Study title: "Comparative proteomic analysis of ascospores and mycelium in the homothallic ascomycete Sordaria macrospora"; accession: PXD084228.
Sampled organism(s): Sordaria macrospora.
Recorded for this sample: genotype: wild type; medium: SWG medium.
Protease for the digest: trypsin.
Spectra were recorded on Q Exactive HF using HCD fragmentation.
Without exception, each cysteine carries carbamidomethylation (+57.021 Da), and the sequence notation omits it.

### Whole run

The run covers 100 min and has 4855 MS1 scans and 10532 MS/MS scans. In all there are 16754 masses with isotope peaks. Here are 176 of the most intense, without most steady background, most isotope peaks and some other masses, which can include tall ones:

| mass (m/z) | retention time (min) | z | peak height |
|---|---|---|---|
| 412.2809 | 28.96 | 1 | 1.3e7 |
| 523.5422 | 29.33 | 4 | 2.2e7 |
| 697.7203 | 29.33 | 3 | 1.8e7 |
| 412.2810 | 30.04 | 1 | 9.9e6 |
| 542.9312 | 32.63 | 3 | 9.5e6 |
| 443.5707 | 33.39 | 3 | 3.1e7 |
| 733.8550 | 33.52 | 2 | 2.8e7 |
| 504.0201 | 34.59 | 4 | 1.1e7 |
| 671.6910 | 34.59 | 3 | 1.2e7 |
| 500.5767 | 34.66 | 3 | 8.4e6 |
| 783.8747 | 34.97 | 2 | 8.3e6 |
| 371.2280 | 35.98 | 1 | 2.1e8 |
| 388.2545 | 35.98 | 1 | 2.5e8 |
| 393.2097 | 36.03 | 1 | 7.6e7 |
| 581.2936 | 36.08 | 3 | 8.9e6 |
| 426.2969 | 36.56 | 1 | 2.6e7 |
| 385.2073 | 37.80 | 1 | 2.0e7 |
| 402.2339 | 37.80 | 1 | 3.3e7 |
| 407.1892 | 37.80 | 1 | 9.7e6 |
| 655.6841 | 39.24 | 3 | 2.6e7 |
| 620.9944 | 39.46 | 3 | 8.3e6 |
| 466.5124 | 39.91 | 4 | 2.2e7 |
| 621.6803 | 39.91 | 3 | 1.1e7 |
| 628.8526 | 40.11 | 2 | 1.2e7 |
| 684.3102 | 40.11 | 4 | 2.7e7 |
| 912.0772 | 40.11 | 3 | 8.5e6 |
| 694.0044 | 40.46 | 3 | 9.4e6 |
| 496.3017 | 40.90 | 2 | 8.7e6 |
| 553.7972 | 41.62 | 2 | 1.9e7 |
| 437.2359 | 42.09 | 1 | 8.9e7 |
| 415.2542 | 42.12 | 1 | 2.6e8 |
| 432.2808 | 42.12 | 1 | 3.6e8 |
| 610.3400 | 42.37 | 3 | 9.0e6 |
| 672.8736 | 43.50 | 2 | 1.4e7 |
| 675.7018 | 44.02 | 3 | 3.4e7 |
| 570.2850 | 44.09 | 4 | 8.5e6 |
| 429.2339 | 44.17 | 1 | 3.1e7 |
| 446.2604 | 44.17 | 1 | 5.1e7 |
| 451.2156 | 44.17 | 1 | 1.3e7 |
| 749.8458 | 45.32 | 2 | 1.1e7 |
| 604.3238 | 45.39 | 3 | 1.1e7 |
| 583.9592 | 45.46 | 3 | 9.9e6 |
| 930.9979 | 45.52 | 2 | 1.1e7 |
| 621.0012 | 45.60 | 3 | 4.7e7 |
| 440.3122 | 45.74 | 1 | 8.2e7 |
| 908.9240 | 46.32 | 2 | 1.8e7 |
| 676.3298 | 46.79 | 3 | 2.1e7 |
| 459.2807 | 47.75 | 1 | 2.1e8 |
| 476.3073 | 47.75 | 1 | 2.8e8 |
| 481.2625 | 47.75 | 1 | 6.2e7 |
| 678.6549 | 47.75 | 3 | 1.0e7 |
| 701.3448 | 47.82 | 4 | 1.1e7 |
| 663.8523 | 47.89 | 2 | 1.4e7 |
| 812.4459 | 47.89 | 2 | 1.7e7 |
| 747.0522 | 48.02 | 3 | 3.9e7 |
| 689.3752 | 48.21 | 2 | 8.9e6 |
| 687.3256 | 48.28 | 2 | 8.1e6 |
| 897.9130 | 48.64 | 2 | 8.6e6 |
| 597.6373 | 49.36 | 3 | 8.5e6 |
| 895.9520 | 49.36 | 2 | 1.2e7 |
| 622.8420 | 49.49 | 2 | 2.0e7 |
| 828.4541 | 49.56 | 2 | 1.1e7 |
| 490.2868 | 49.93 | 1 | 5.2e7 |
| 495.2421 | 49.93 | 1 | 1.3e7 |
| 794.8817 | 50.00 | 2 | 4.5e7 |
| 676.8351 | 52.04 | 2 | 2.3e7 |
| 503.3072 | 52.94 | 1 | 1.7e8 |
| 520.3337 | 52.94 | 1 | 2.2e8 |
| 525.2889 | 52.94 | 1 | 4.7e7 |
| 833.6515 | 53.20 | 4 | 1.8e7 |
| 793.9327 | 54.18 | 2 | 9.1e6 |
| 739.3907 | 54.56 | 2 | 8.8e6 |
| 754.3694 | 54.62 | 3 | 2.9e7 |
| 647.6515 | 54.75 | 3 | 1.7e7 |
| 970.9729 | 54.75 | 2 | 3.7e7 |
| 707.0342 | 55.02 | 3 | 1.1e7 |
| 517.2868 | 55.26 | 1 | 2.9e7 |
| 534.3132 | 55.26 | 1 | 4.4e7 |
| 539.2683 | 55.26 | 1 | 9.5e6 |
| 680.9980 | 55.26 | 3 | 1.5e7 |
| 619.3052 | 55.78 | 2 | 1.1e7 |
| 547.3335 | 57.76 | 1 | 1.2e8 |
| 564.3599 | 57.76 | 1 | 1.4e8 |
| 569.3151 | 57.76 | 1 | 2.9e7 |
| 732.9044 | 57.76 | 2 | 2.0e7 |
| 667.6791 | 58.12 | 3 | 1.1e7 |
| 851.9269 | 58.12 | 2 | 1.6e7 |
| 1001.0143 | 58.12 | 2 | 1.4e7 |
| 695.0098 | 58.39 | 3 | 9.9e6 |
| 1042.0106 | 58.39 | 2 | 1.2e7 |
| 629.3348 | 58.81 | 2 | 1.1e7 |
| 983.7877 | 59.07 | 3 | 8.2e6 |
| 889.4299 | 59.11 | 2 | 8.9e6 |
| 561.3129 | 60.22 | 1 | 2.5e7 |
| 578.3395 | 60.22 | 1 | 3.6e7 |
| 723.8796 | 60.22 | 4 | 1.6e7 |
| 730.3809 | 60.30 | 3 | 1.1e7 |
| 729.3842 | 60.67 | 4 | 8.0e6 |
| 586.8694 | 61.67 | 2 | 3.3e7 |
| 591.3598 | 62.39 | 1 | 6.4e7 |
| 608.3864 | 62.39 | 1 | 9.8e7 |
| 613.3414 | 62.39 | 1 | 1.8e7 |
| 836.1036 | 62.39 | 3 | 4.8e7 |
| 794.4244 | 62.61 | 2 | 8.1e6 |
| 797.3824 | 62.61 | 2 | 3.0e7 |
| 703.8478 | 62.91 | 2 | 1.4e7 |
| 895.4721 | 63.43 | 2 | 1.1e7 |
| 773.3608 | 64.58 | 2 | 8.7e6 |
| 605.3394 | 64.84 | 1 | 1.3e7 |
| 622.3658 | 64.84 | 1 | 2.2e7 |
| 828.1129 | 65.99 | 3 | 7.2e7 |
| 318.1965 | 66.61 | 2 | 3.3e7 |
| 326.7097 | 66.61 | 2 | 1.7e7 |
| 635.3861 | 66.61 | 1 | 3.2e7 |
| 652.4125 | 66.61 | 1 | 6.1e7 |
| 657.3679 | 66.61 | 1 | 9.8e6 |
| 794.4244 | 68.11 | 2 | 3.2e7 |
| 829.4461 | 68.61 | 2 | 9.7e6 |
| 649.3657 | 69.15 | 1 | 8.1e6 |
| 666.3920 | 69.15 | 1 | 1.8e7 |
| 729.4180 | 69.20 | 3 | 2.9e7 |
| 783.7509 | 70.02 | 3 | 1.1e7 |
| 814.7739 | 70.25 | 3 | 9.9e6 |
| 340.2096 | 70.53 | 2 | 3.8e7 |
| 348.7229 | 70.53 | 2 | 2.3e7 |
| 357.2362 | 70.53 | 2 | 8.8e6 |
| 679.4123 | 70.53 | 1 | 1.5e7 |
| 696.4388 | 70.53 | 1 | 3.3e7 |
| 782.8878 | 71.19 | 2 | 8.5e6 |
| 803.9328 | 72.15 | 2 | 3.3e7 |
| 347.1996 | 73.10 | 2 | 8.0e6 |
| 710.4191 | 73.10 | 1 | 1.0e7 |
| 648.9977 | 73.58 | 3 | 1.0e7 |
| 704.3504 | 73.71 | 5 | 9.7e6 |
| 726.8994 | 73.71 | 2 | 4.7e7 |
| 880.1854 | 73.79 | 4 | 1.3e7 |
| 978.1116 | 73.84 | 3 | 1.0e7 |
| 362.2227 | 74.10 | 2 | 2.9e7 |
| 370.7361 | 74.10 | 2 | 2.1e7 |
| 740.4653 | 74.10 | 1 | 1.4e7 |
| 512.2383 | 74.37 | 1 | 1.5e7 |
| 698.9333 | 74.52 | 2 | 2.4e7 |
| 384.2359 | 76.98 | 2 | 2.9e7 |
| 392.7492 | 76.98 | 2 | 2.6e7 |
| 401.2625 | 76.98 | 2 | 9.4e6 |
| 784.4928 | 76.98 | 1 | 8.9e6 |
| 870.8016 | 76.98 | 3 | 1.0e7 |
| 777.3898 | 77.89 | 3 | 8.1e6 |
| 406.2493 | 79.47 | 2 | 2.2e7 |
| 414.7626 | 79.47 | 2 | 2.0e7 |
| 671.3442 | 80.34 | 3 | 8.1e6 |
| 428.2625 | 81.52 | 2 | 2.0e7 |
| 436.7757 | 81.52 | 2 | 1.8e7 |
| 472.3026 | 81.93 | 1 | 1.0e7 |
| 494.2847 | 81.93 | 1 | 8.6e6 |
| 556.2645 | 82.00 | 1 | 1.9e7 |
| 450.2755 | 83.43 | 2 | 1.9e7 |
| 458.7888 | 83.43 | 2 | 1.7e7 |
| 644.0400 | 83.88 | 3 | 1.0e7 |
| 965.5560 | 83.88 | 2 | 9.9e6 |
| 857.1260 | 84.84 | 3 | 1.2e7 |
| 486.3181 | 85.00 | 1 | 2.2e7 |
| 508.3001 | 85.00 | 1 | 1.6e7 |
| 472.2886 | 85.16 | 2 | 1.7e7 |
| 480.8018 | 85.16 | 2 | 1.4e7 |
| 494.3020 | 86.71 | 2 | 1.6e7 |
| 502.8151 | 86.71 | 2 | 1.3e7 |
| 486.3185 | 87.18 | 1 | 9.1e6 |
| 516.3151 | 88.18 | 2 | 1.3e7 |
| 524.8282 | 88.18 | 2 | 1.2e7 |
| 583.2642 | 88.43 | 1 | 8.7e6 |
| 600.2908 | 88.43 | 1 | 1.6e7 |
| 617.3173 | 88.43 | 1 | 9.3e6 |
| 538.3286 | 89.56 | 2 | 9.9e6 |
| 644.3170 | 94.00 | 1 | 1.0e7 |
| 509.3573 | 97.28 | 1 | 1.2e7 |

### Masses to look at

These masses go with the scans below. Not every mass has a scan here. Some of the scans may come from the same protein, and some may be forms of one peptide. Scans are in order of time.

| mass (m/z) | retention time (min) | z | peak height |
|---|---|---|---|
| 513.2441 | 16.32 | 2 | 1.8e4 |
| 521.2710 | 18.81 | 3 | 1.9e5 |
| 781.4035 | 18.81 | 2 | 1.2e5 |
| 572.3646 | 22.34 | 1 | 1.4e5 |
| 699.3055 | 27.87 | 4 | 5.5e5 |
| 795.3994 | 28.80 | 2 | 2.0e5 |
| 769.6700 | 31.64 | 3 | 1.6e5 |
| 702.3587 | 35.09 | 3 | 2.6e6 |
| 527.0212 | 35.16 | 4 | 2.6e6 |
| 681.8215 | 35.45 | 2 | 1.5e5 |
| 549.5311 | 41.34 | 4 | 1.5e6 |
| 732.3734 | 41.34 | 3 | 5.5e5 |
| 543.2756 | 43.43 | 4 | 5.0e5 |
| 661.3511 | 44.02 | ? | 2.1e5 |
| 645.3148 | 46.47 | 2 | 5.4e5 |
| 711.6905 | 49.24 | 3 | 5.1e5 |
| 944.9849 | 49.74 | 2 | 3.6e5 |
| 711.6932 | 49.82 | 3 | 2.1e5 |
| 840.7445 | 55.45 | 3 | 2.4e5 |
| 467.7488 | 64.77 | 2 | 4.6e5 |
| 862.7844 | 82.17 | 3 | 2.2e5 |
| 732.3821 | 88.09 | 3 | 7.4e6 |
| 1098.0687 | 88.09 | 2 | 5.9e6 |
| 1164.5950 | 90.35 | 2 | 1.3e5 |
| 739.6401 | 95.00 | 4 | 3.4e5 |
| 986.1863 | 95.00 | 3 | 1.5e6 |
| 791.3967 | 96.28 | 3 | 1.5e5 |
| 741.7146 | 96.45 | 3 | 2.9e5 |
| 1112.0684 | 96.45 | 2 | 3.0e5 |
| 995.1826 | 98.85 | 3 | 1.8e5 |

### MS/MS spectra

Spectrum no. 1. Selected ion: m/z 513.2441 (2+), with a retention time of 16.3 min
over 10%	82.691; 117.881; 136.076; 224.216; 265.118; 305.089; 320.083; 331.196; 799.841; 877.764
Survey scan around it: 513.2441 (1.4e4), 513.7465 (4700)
Proposed sequence: not identified

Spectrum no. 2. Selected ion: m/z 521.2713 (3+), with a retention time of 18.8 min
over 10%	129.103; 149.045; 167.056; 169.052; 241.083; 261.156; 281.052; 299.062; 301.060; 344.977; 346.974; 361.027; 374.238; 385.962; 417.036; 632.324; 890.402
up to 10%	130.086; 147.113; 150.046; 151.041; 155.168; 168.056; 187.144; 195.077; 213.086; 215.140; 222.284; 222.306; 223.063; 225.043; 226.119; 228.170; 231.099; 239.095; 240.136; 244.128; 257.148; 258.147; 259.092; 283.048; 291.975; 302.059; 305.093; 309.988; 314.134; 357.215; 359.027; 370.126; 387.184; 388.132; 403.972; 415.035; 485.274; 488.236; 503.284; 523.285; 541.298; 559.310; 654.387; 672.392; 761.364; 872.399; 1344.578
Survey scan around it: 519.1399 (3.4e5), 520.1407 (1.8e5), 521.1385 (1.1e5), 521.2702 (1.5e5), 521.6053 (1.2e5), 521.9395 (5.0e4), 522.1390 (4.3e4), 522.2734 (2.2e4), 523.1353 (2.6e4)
Proposed sequence: VKETTIEEEELNK (99%)
Annotated peaks: 147.113 (y1), 261.156 (y2), 374.238 (y3), 503.284 (y4), 632.324 (y5), 761.364 (y6), 890.402 (y7), 228.170 (b2), 357.215 (b3), 559.310 (b5), 672.392 (b6), 129.103 (y1-H2O), 130.086 (y1-NH3), 244.128 (y2-NH3), 485.274 (y4-H2O), 872.399 (y7-H2O), 541.298 (b5-H2O), 654.387 (b6-H2O)

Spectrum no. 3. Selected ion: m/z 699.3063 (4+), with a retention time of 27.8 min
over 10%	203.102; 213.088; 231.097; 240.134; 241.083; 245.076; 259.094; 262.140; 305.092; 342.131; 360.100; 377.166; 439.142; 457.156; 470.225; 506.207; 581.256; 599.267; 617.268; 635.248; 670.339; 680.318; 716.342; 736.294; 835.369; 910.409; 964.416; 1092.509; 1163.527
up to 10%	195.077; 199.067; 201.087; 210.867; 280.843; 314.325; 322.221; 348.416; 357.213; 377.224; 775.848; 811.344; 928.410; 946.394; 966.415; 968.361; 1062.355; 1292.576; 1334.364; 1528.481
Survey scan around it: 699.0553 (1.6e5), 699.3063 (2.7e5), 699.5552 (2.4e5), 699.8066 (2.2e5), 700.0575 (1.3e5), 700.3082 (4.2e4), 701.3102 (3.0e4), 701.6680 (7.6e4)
Proposed sequence: ETEKEVPDEDAEEEAKEVTEEDDK at M+1 (99%)
Annotated peaks: 262.140 (y2), 377.166 (y3), 506.207 (y4), 635.248 (y5), 736.294 (y6), 835.369 (y7), 964.416 (y8), 1092.509 (y9), 1163.527 (y10), 1292.576 (y11), 775.848 (y13(2+)), 811.344 (y14(2+)), 231.097 (b2), 617.268 (b5), 716.342 (b6), 928.410 (b8), 946.394 (y8-H2O), 213.088 (b2-H2O), 342.131 (b3-H2O), 470.225 (b4-H2O), 599.267 (b5-H2O), 910.409 (b8-H2O), 203.102 (a2), 201.087 (internal-AE), 241.083 (internal-EE-H2O), 245.076 (internal-DE), 259.094 (internal-EE), 357.213 (internal-KEV), 360.100 (internal-DED), 457.156 (internal-PDED)

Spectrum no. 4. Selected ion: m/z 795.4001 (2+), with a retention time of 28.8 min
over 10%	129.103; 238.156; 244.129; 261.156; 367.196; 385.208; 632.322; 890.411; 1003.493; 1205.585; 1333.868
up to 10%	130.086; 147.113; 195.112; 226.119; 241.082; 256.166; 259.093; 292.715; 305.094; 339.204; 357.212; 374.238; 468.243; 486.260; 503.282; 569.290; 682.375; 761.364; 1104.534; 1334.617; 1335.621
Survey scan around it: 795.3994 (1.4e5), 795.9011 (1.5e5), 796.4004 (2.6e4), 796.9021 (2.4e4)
Against scan 2, the neutral mass is about 27.99 Da heavier. Shared peaks include scan 2's y1, y2, y3, y4, y5, y6 and y7. Shifted by that mass: scan 2's b2 to 256.166, b3 to 385.208.
Proposed sequence: [Formyl]-VKETTIEEEELNK (90%)
Annotated peaks: 147.113 (y1), 261.156 (y2), 374.238 (y3), 503.282 (y4), 632.322 (y5), 761.364 (y6), 890.411 (y7), 1003.493 (y8), 1104.534 (y9), 1205.585 (y10), 1334.617 (y11), 256.166 (b2), 385.208 (b3), 486.260 (b4), 129.103 (y1-H2O), 130.086 (y1-NH3), 244.129 (y2-NH3), 238.156 (b2-H2O), 367.196 (b3-H2O), 468.243 (b4-H2O), 569.290 (b5-H2O), 682.375 (b6-H2O), 357.212 (a3), 241.082 (internal-EE-H2O), 259.093 (internal-EE), 1335.621 (y11 isotope)

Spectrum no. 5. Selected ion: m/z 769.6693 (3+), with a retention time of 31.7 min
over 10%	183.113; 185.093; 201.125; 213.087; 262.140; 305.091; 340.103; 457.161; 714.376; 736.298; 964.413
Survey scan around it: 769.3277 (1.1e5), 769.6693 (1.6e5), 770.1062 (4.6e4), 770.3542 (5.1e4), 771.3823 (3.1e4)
Proposed sequence: EVPDEDAEEEAKEVTEEDDK at M+1 (60%); or something else (40%)
Annotated peaks: 262.140 (y2), 736.298 (y6), 964.413 (y8), 201.125 (a2), 185.093 (internal-PD-CO), 213.087 (internal-PD)

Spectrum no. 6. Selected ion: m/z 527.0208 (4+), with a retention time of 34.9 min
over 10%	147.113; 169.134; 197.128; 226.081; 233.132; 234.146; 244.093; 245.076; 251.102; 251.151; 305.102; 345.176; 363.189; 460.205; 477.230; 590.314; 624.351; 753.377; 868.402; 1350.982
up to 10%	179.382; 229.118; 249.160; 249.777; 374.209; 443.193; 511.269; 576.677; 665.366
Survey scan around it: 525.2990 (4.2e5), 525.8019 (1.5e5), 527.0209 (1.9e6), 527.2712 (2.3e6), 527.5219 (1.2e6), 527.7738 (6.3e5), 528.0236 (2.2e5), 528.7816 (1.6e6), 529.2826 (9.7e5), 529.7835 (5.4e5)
Proposed sequence: M[Oxidation]ILHLKDEQLDYLNESK (99%)
Annotated peaks: 147.113 (y1), 234.146 (y2), 363.189 (y3), 477.230 (y4), 590.314 (y5), 753.377 (y6), 868.402 (y7), 374.209 (b3), 511.269 (b4), 624.351 (b5), 345.176 (y3-H2O), 460.205 (y4-NH3), 197.128 (b2-CH4SO), 233.132 (a2), 226.081 (internal-NE-H2O), 229.118 (internal-LD), 244.093 (internal-NE), 245.076 (internal-DE), 251.151 (internal-LH)

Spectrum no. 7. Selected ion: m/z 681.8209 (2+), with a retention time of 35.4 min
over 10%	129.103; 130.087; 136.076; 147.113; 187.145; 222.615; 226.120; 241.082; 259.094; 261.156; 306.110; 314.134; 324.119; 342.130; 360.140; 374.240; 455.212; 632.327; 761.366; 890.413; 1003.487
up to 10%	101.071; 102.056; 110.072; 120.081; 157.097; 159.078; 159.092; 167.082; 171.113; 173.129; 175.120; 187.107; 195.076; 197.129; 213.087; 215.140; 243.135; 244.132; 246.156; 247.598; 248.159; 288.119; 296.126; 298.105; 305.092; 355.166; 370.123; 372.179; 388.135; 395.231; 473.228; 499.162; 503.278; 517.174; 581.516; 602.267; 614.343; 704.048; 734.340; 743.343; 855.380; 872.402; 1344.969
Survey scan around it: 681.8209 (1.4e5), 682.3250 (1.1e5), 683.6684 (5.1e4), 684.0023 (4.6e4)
Relative to scan 4, the neutral mass is about 227.16 Da lighter. The peaks in common include that scan's y1, y2, y3, y4, y5, y6, y7 and y8. Moved by the same mass: that scan's b4 to 259.094 (b2 here).
Proposed sequence: [Formyl]-ETTIEEEELNK (85%); or something else (15%)
Annotated peaks: 147.113 (y1), 261.156 (y2), 374.240 (y3), 503.278 (y4), 632.327 (y5), 761.366 (y6), 890.413 (y7), 1003.487 (y8), 259.094 (b2), 360.140 (b3), 473.228 (b4), 602.267 (b5), 129.103 (y1-H2O), 130.087 (y1-NH3), 244.132 (y2-NH3), 372.179 (y6-H2O(2+)), 872.402 (y7-H2O), 241.082 (b2-H2O), 342.130 (b3-H2O), 455.212 (b4-H2O), 187.145 (internal-TI-CO), 197.129 (internal-TI-H2O), 215.140 (internal-TI), 243.135 (internal-IE), 370.123 (internal-EEE-H2O), 388.135 (internal-EEE), 517.174 (internal-EEEE), 102.056 (immonium E)

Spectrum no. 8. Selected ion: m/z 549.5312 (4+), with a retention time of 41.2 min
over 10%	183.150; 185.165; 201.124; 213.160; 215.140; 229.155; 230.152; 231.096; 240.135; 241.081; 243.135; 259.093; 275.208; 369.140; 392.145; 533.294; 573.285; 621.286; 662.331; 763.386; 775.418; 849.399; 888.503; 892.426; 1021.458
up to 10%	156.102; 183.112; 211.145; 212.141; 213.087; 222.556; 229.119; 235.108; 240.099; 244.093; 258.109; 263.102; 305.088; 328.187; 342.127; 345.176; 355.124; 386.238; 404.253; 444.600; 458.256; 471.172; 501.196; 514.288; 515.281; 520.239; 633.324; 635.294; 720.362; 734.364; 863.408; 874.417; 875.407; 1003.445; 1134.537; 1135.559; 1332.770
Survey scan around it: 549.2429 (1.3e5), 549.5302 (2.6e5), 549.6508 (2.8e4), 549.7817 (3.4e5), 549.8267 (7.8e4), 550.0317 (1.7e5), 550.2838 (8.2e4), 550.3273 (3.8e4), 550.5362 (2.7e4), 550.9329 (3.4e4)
Proposed sequence: LVDITKDFELEETEEEKK (99%)
Annotated peaks: 275.208 (y2), 404.253 (y3), 533.294 (y4), 662.331 (y5), 763.386 (y6), 892.426 (y7), 1021.458 (y8), 1134.537 (y9), 213.160 (b2), 328.187 (b3), 386.238 (y3-H2O), 515.281 (y4-H2O), 874.417 (y7-H2O), 875.407 (y7-NH3), 1003.445 (y8-H2O), 185.165 (a2), 345.176 (internal-TKD), 392.145 (internal-DFE), 520.239 (internal-KDFE)

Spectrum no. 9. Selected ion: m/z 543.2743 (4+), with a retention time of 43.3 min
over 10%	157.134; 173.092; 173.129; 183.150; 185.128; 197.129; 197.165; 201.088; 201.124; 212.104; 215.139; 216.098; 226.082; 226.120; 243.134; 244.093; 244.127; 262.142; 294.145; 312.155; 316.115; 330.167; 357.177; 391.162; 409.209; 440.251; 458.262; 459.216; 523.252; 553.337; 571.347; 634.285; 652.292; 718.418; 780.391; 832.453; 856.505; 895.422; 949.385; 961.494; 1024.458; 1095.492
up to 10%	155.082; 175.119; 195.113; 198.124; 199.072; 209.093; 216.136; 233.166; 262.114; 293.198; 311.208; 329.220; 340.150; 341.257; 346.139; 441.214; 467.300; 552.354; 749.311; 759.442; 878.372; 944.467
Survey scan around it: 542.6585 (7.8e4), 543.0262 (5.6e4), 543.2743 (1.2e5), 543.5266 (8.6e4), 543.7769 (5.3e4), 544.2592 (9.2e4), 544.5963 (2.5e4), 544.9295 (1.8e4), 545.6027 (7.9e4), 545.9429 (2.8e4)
Proposed sequence: KSLELFNEIAEDKENFDK at M+1 (99%)
Annotated peaks: 262.142 (y2), 409.209 (y3), 523.252 (y4), 652.292 (y5), 780.391 (y6), 895.422 (y7), 1024.458 (y8), 1095.492 (y9), 216.136 (b2), 329.220 (b3), 458.262 (b4), 571.347 (b5), 718.418 (b6), 832.453 (b7), 961.494 (b8), 244.127 (y2-H2O), 634.285 (y5-H2O), 878.372 (y7-NH3), 198.124 (b2-H2O), 311.208 (b3-H2O), 440.251 (b4-H2O), 553.337 (b5-H2O), 944.467 (b8-NH3), 157.134 (internal-IA-CO), 173.092 (internal-AE-CO), 173.129 (internal-SL-CO), 185.128 (internal-IA), 201.088 (internal-AE), 201.124 (internal-SL), 215.139 (internal-LE-CO), 216.098 (internal-NE-CO), 226.082 (internal-NE-H2O), 243.134 (internal-LE), 244.093 (internal-NE), 312.155 (internal-SLE-H2O), 316.115 (internal-AED), 330.167 (internal-SLE), 357.177 (internal-NEI), 391.162 (internal-FNE)

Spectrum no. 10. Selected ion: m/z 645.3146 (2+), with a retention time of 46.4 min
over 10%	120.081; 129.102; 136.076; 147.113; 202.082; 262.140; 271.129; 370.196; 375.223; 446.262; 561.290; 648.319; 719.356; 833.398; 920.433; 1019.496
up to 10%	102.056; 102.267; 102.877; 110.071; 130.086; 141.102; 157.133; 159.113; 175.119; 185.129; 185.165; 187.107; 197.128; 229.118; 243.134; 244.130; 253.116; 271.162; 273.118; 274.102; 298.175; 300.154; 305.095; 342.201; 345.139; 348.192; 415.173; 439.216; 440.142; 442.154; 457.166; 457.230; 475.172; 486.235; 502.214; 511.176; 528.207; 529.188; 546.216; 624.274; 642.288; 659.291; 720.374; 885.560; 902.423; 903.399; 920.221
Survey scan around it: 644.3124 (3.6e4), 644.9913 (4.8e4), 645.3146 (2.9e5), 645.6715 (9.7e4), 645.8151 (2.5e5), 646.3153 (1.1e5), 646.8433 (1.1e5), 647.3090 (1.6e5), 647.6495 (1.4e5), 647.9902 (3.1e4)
Proposed sequence: [Formyl]-ELVSNASDALDK (85%); or something else (15%)
Annotated peaks: 147.113 (y1), 262.140 (y2), 375.223 (y3), 446.262 (y4), 561.290 (y5), 648.319 (y6), 719.356 (y7), 833.398 (y8), 920.433 (y9), 1019.496 (y10), 271.129 (b2), 370.196 (b3), 457.230 (b4), 129.102 (y1-H2O), 130.086 (y1-NH3), 244.130 (y2-H2O), 902.423 (y9-H2O), 903.399 (y9-NH3), 253.116 (b2-H2O), 439.216 (b4-H2O), 243.134 (a2), 342.201 (a3), 157.133 (internal-AL-CO), 159.113 (internal-VS-CO), 185.129 (internal-AL), 187.107 (internal-VS), 202.082 (internal-SN), 229.118 (internal-LD), 273.118 (internal-SNA), 274.102 (internal-ASD), 300.154 (internal-DAL), 345.139 (internal-ASDA), 102.056 (immonium E)

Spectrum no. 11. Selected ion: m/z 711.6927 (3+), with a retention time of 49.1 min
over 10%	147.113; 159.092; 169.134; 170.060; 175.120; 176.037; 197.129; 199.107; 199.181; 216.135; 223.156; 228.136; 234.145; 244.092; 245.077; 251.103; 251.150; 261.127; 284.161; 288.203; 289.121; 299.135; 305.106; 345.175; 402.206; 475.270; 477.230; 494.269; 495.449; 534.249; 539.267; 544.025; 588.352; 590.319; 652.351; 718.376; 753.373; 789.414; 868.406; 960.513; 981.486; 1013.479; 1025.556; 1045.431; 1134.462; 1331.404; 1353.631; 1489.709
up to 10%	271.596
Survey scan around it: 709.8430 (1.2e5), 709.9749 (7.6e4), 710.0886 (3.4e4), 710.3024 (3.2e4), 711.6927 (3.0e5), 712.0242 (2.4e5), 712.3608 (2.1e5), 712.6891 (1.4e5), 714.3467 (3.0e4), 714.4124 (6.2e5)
Compared with scan 6, this peptide measures about 28.00 Da heavier. The peaks in common include that scan's y1, y2, y4, y5, y6 and y7. Moved by the same mass: that scan's b3 to 402.206, b4 to 539.267, b5 to 652.351.
Proposed sequence: [Formyl]-M[Oxidation]ILHLKDEQLDYLNESK (90%)
Annotated peaks: 147.113 (y1), 234.145 (y2), 477.230 (y4), 590.319 (y5), 753.373 (y6), 868.406 (y7), 981.486 (y8), 1353.631 (y11), 176.037 (b1), 289.121 (b2), 402.206 (b3), 539.267 (b4), 652.351 (b5), 216.135 (y2-H2O), 345.175 (y3-H2O), 475.270 (b4-CH4SO), 588.352 (b5-CH4SO), 960.513 (b8-CH4SO), 261.127 (a2), 223.156 (internal-LH-CO), 228.136 (internal-LN), 244.092 (internal-NE), 245.077 (internal-DE), 251.150 (internal-LH), 494.269 (internal-HLKD)

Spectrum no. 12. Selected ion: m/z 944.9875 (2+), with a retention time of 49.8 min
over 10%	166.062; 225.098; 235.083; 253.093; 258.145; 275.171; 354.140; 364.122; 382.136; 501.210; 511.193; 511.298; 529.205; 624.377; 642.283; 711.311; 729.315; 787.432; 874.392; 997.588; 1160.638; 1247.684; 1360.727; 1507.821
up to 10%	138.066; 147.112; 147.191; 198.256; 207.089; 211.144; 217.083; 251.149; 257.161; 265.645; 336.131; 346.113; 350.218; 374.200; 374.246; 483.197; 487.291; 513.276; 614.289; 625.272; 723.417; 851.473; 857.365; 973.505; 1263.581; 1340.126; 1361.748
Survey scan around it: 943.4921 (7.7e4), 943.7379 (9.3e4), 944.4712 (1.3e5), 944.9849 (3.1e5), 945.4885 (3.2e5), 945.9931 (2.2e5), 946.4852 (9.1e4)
Proposed sequence: [Formyl]-HSEFISYPIYLHVQK (85%); or something else (15%)
Annotated peaks: 147.112 (y1), 275.171 (y2), 374.246 (y3), 511.298 (y4), 624.377 (y5), 787.432 (y6), 997.588 (y8), 1160.638 (y9), 1247.684 (y10), 1507.821 (y12), 166.062 (b1), 253.093 (b2), 382.136 (b3), 529.205 (b4), 642.283 (b5), 729.315 (b6), 257.161 (y2-H2O), 258.145 (y2-NH3), 235.083 (b2-H2O), 364.122 (b3-H2O), 511.193 (b4-H2O), 711.311 (b6-H2O), 138.066 (a1), 225.098 (a2), 354.140 (a3), 501.210 (a4), 614.289 (a5), 211.144 (internal-PI), 217.083 (internal-SE), 251.149 (internal-LH), 350.218 (internal-LHV), 487.291 (internal-PIYL), 723.417 (internal-PIYLHV)

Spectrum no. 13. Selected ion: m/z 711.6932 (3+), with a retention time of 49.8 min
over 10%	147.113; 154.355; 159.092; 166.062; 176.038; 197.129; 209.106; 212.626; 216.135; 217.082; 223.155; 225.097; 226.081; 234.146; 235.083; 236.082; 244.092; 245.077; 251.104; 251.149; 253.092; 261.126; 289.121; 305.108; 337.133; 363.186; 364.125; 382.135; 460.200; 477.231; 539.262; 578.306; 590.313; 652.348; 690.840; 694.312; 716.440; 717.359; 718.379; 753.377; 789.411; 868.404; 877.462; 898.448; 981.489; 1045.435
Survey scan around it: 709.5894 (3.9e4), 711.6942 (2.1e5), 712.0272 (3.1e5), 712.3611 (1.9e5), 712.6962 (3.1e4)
The same precursor as scan 11. The peaks in common include scan 11's b5, y1, y2, y4, y5, y6, y7 and y8.
Proposed sequence: [Formyl]-M[Oxidation]ILHLKDEQLDYLNESK (90%)
Annotated peaks: 147.113 (y1), 234.146 (y2), 363.186 (y3), 477.231 (y4), 590.313 (y5), 753.377 (y6), 868.404 (y7), 981.489 (y8), 176.038 (b1), 289.121 (b2), 539.262 (b4), 652.348 (b5), 690.840 (b11(2+)), 216.135 (y2-H2O), 460.200 (y4-NH3), 716.440 (b6-CH4SO), 877.462 (b7-H2O), 261.126 (a2), 217.082 (internal-ES), 223.155 (internal-LH-CO), 226.081 (internal-NE-H2O), 244.092 (internal-NE), 245.077 (internal-DE), 251.149 (internal-LH)

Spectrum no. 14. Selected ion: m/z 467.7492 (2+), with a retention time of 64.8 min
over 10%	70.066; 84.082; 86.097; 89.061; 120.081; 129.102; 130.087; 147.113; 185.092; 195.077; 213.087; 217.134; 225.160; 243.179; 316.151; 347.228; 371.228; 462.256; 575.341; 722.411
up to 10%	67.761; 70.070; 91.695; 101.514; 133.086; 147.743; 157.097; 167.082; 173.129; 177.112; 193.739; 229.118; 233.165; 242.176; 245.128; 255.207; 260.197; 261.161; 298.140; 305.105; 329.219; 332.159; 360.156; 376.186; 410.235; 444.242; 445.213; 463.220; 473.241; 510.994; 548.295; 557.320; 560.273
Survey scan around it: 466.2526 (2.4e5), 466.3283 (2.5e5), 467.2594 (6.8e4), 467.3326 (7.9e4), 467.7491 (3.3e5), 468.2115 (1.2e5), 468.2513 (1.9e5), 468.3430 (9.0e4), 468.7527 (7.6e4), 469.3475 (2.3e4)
Proposed sequence: [Formyl]-SPFLDSLK (85%); or something else (15%)
Annotated peaks: 147.113 (y1), 260.197 (y2), 347.228 (y3), 462.256 (y4), 575.341 (y5), 722.411 (y6), 410.235 (y7(2+)), 213.087 (b2), 360.156 (b3), 473.241 (b4), 129.102 (y1-H2O), 130.087 (y1-NH3), 329.219 (y3-H2O), 444.242 (y4-H2O), 195.077 (b2-H2O), 185.092 (a2), 332.159 (a3), 217.134 (internal-PF-CO), 229.118 (internal-LD), 233.165 (internal-FL-CO), 245.128 (internal-PF), 261.161 (internal-FL), 298.140 (internal-LDS-H2O), 316.151 (internal-LDS), 376.186 (internal-FLD), 463.220 (internal-FLDS), 560.273 (internal-PFLDS), 70.066 (immonium P), 84.082 (immonium K-NH3), 86.097 (immonium L/I), 120.081 (immonium F)

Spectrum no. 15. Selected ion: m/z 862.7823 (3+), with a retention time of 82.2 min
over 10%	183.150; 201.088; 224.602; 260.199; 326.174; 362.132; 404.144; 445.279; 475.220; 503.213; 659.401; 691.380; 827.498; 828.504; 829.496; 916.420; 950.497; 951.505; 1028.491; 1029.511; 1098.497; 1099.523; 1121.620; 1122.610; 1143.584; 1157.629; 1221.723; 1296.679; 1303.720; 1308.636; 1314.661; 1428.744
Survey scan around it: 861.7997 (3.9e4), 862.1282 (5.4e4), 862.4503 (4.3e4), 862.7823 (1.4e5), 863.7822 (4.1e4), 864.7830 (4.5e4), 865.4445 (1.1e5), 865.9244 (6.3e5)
Proposed sequence: EKGFEVLFLVDPIDEYAMTQLK at M+1 (75%); or something else (25%)
Annotated peaks: 260.199 (y2), 691.380 (y6), 1098.497 (y9), 1308.636 (y11), 950.497 (b8), 1099.523 (b19(2+)), 951.505 (b8 isotope)

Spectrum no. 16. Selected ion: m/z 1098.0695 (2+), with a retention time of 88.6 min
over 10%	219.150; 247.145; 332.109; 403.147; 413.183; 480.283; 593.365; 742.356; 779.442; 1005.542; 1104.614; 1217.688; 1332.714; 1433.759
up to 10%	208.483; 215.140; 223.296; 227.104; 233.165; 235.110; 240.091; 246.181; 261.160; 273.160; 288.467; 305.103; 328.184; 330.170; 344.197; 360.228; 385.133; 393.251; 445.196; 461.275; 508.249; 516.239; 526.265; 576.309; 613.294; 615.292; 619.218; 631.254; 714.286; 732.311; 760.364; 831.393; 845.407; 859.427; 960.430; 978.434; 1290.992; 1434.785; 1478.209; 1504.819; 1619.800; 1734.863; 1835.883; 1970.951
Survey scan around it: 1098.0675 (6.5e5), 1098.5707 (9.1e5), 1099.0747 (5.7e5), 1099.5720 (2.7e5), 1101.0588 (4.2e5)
Proposed sequence: VFITDDATDLVPEWLSFVK (99%)
Annotated peaks: 246.181 (y2), 393.251 (y3), 480.283 (y4), 593.365 (y5), 779.442 (y6), 1005.542 (y8), 1104.614 (y9), 1217.688 (y10), 1332.714 (y11), 1433.759 (y12), 1504.819 (y13), 1619.800 (y14), 1734.863 (y15), 1835.883 (y16), 247.145 (b2), 360.228 (b3), 461.275 (b4), 576.309 (b5), 978.434 (b9), 859.427 (y15-NH3(2+)), 845.407 (b8-H2O), 960.430 (b9-H2O), 219.150 (a2), 215.140 (internal-IT), 227.104 (internal-PE), 233.165 (internal-FI-CO), 235.110 (internal-SF), 261.160 (internal-FI), 328.184 (internal-DLV), 332.109 (internal-TDD), 403.147 (internal-TDDA), 413.183 (internal-PEW), 445.196 (internal-ITDD), 526.265 (internal-PEWL), 613.294 (internal-PEWLS), 760.364 (internal-PEWLSF)

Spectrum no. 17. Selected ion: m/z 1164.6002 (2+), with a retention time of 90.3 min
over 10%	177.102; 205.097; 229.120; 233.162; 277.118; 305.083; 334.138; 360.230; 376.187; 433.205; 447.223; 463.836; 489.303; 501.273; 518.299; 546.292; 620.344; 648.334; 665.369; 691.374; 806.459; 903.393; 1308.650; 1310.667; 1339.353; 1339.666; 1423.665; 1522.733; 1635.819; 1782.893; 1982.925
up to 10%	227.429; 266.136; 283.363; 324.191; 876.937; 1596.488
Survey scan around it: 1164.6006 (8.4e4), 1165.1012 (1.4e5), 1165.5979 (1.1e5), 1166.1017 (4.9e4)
Proposed sequence: GFEVLFLVDPIDEYAMTQLK (99%)
Annotated peaks: 489.303 (y4), 620.344 (y5), 691.374 (y6), 1308.650 (y11), 1423.665 (y12), 1522.733 (y13), 1635.819 (y14), 1782.893 (y15), 205.097 (b2), 334.138 (b3), 433.205 (b4), 546.292 (b5), 806.459 (b7), 177.102 (a2), 518.299 (a5), 229.120 (internal-EV), 277.118 (internal-FE), 360.230 (internal-VLF), 376.187 (internal-FEV)

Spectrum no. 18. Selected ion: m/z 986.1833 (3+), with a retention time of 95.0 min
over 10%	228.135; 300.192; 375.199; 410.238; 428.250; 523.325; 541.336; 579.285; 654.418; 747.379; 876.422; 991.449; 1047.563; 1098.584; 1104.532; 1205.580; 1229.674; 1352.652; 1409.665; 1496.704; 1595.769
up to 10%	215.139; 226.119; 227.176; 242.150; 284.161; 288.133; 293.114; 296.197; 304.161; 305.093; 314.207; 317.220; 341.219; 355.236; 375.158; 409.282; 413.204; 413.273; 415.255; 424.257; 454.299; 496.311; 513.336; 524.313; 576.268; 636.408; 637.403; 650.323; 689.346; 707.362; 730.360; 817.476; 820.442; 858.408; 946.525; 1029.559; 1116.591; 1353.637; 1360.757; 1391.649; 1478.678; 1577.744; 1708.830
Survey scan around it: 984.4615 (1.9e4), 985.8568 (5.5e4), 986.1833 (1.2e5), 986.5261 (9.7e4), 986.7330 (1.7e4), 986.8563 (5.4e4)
Proposed sequence: SIVQLLYETSLLVSGFTIDEPAGFAER at M+1 (99%)
Annotated peaks: 304.161 (y2), 375.199 (y3), 579.285 (y5), 650.323 (y6), 747.379 (y7), 876.422 (y8), 991.449 (y9), 1104.532 (y10), 1205.580 (y11), 1352.652 (y12), 1409.665 (y13), 1496.704 (y14), 1595.769 (y15), 300.192 (b3), 428.250 (b4), 541.336 (b5), 654.418 (b6), 817.476 (b7), 946.525 (b8), 1047.563 (b9), 858.408 (y8-H2O), 1391.649 (y13-H2O), 1478.678 (y14-H2O), 410.238 (b4-H2O), 523.325 (b5-H2O), 524.313 (b5-NH3), 636.408 (b6-H2O), 1029.559 (b9-H2O), 1116.591 (b10-H2O), 1229.674 (b11-H2O), 513.336 (a5), 215.139 (internal-TI), 226.119 (internal-PAG), 227.176 (internal-LL), 228.135 (internal-VQ), 242.150 (internal-QL), 293.114 (internal-YE), 296.197 (internal-SLL-H2O), 314.207 (internal-SLL), 341.219 (internal-IVQ), 355.236 (internal-QLL), 413.273 (internal-SLLV), 415.255 (internal-TSLL), 454.299 (internal-IVQL)

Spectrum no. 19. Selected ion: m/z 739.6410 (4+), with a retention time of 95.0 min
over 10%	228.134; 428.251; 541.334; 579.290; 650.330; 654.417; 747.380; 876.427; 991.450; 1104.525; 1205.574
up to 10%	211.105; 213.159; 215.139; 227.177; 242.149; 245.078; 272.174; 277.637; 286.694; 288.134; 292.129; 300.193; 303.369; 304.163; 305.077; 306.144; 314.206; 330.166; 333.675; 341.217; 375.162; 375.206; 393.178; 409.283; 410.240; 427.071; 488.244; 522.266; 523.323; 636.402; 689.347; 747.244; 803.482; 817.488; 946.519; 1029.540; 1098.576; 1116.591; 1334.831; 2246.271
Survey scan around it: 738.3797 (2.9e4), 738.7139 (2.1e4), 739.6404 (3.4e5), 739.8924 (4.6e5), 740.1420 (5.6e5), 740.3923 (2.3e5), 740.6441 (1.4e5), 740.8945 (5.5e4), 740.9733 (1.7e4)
Proposed sequence: SIVQLLYETSLLVSGFTIDEPAGFAER (99%)
Annotated peaks: 304.163 (y2), 375.206 (y3), 522.266 (y4), 579.290 (y5), 650.330 (y6), 747.380 (y7), 876.427 (y8), 991.450 (y9), 1104.525 (y10), 1205.574 (y11), 300.193 (b3), 428.251 (b4), 541.334 (b5), 654.417 (b6), 817.488 (b7), 946.519 (b8), 410.240 (b4-H2O), 523.323 (b5-H2O), 636.402 (b6-H2O), 1116.591 (b10-H2O), 213.159 (internal-IV), 215.139 (internal-TI), 227.177 (internal-LL), 228.134 (internal-VQ), 242.149 (internal-QL), 245.078 (internal-DE), 288.134 (internal-GFT-H2O), 292.129 (internal-SGF), 306.144 (internal-GFT), 314.206 (internal-SLL), 330.166 (internal-TID), 341.217 (internal-IVQ), 393.178 (internal-SGFT)

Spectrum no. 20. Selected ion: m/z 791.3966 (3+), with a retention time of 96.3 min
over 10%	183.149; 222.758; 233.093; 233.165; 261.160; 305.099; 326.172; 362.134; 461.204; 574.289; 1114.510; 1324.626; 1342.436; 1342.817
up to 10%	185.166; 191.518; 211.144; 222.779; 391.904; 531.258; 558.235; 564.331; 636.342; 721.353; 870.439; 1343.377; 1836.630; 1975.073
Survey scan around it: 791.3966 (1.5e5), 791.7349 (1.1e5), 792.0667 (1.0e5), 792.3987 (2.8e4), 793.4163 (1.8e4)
Proposed sequence: [Formyl]-GFEVLFLVDPIDEYAM[Oxidation]TQLK (40%); or something else (60%)
Annotated peaks: 636.342 (y5), 870.439 (y7), 1114.510 (y9), 233.093 (b2), 362.134 (b3), 461.204 (b4), 574.289 (b5), 721.353 (b6), 183.149 (internal-PI-CO), 211.144 (internal-PI), 233.165 (internal-LF-CO), 261.160 (internal-LF), 326.172 (internal-DPI)

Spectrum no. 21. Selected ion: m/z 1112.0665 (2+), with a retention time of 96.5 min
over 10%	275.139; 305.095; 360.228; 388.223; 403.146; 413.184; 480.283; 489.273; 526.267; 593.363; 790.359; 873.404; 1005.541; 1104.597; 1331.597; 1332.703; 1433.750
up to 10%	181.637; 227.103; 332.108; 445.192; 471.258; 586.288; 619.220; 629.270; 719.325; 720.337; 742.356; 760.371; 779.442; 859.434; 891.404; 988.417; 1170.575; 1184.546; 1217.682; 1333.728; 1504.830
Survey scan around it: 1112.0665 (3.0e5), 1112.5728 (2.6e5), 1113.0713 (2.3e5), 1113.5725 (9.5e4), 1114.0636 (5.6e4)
Against scan 16, this peptide measures about 27.99 Da heavier. Shared peaks include that scan's y5, y6, y8, y9, y10, y11, y12 and y13. Moved by the same mass: scan 16's b2 to 275.139, b3 to 388.223, b4 to 489.273.
Proposed sequence: [Formyl]-VFITDDATDLVPEWLSFVK (90%)
Annotated peaks: 480.283 (y4), 593.363 (y5), 779.442 (y6), 1005.541 (y8), 1104.597 (y9), 1217.682 (y10), 1332.703 (y11), 1433.750 (y12), 1504.830 (y13), 275.139 (b2), 388.223 (b3), 489.273 (b4), 719.325 (b6), 790.359 (b7), 891.404 (b8), 859.434 (y15-NH3(2+)), 471.258 (b4-H2O), 586.288 (b5-H2O), 873.404 (b8-H2O), 988.417 (b9-H2O), 360.228 (a3), 227.103 (internal-PE), 332.108 (internal-TDD), 403.146 (internal-TDDA), 445.192 (internal-ITDD), 526.267 (internal-PEWL)

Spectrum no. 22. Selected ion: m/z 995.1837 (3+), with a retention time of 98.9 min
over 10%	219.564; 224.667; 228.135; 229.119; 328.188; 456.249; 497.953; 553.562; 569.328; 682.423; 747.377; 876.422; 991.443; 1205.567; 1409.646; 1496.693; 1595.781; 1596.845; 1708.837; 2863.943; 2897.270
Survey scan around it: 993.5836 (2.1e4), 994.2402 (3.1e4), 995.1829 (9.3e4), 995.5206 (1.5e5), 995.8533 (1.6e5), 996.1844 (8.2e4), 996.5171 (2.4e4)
Compared with scan 19, this peptide measures about 27.99 Da heavier. The peaks in common include scan 19's y7, y8, y9 and y11. Moved by the same mass: scan 19's b3 to 328.188, b4 to 456.249, b5 to 569.328, b6 to 682.423.
Proposed sequence: [Formyl]-SIVQLLYETSLLVSGFTIDEPAGFAER (85%); or something else (15%)
Annotated peaks: 747.377 (y7), 876.422 (y8), 991.443 (y9), 1205.567 (y11), 1409.646 (y13), 1496.693 (y14), 1595.781 (y15), 1708.837 (y16), 229.119 (b2), 328.188 (b3), 456.249 (b4), 569.328 (b5), 682.423 (b6), 228.135 (internal-VQ)

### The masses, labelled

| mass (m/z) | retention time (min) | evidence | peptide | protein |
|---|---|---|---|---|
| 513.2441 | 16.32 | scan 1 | no label | - |
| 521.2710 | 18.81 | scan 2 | VKETTIEEEELNK | Histidine kinase/HSP90-like ATPase domain-containing protein (A0A8S8ZWW4) |
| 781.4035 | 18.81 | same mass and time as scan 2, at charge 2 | VKETTIEEEELNK | Histidine kinase/HSP90-like ATPase domain-containing protein (A0A8S8ZWW4) |
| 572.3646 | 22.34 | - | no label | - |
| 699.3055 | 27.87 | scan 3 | ETEKEVPDEDAEEEAKEVTEEDDK at M+1 | Histidine kinase/HSP90-like ATPase domain-containing protein (A0A8S8ZWW4) |
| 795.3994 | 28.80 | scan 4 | [Formyl]-VKETTIEEEELNK | Histidine kinase/HSP90-like ATPase domain-containing protein (A0A8S8ZWW4) |
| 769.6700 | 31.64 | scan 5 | EVPDEDAEEEAKEVTEEDDK at M+1 (uncertain) | Histidine kinase/HSP90-like ATPase domain-containing protein (A0A8S8ZWW4), if the peptide is right |
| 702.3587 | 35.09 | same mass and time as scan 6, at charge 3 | M[Oxidation]ILHLKDEQLDYLNESK | Histidine kinase/HSP90-like ATPase domain-containing protein (A0A8S8ZWW4) |
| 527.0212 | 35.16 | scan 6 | M[Oxidation]ILHLKDEQLDYLNESK | Histidine kinase/HSP90-like ATPase domain-containing protein (A0A8S8ZWW4) |
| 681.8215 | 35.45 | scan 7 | [Formyl]-ETTIEEEELNK | Histidine kinase/HSP90-like ATPase domain-containing protein (A0A8S8ZWW4) |
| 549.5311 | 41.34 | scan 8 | LVDITKDFELEETEEEKK | Histidine kinase/HSP90-like ATPase domain-containing protein (A0A8S8ZWW4) |
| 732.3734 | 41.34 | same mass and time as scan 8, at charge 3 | LVDITKDFELEETEEEKK | Histidine kinase/HSP90-like ATPase domain-containing protein (A0A8S8ZWW4) |
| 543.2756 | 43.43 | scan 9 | KSLELFNEIAEDKENFDK at M+1 | Histidine kinase/HSP90-like ATPase domain-containing protein (A0A8S8ZWW4) |
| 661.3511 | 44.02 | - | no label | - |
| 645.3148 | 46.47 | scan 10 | [Formyl]-ELVSNASDALDK | Histidine kinase/HSP90-like ATPase domain-containing protein (A0A8S8ZWW4) |
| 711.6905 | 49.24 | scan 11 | [Formyl]-M[Oxidation]ILHLKDEQLDYLNESK | Histidine kinase/HSP90-like ATPase domain-containing protein (A0A8S8ZWW4) |
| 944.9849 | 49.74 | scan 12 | [Formyl]-HSEFISYPIYLHVQK | Histidine kinase/HSP90-like ATPase domain-containing protein (A0A8S8ZWW4) |
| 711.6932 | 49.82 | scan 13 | [Formyl]-M[Oxidation]ILHLKDEQLDYLNESK | Histidine kinase/HSP90-like ATPase domain-containing protein (A0A8S8ZWW4) |
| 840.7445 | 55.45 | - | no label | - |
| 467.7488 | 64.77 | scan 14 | [Formyl]-SPFLDSLK | Histidine kinase/HSP90-like ATPase domain-containing protein (A0A8S8ZWW4) |
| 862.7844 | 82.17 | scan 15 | EKGFEVLFLVDPIDEYAMTQLK at M+1 (uncertain) | Histidine kinase/HSP90-like ATPase domain-containing protein (A0A8S8ZWW4), if the peptide is right |
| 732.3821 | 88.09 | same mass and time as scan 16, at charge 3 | VFITDDATDLVPEWLSFVK | Histidine kinase/HSP90-like ATPase domain-containing protein (A0A8S8ZWW4) |
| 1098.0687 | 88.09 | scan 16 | VFITDDATDLVPEWLSFVK | Histidine kinase/HSP90-like ATPase domain-containing protein (A0A8S8ZWW4) |
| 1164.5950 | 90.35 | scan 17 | GFEVLFLVDPIDEYAMTQLK | Histidine kinase/HSP90-like ATPase domain-containing protein (A0A8S8ZWW4) |
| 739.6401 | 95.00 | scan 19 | SIVQLLYETSLLVSGFTIDEPAGFAER | Histidine kinase/HSP90-like ATPase domain-containing protein (A0A8S8ZWW4) |
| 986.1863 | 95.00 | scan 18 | SIVQLLYETSLLVSGFTIDEPAGFAER at M+1 | Histidine kinase/HSP90-like ATPase domain-containing protein (A0A8S8ZWW4) |
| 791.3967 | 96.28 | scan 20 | [Formyl]-GFEVLFLVDPIDEYAM[Oxidation]TQLK (only a guess) | Histidine kinase/HSP90-like ATPase domain-containing protein (A0A8S8ZWW4), if the peptide is right |
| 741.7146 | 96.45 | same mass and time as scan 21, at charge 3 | [Formyl]-VFITDDATDLVPEWLSFVK | Histidine kinase/HSP90-like ATPase domain-containing protein (A0A8S8ZWW4) |
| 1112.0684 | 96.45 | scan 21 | [Formyl]-VFITDDATDLVPEWLSFVK | Histidine kinase/HSP90-like ATPase domain-containing protein (A0A8S8ZWW4) |
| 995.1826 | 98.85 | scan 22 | [Formyl]-SIVQLLYETSLLVSGFTIDEPAGFAER | Histidine kinase/HSP90-like ATPase domain-containing protein (A0A8S8ZWW4) |

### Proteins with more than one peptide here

- Scans 2, 3, 4, 6, 7, 8, 9, 10, 11, 12, 13, 14, 16, 17, 18, 19, 21 and 22: 12 peptides of Histidine kinase/HSP90-like ATPase domain-containing protein (SMACR_04445, A0A8S8ZWW4). These scans cover residues 34-45, 174-190, 198-236, 259-271, 347-365, 398-415, 484-491, 494-513, 520-537 and 640-666 of its 708 residues. Scans 5, 15 and 20 may belong here too.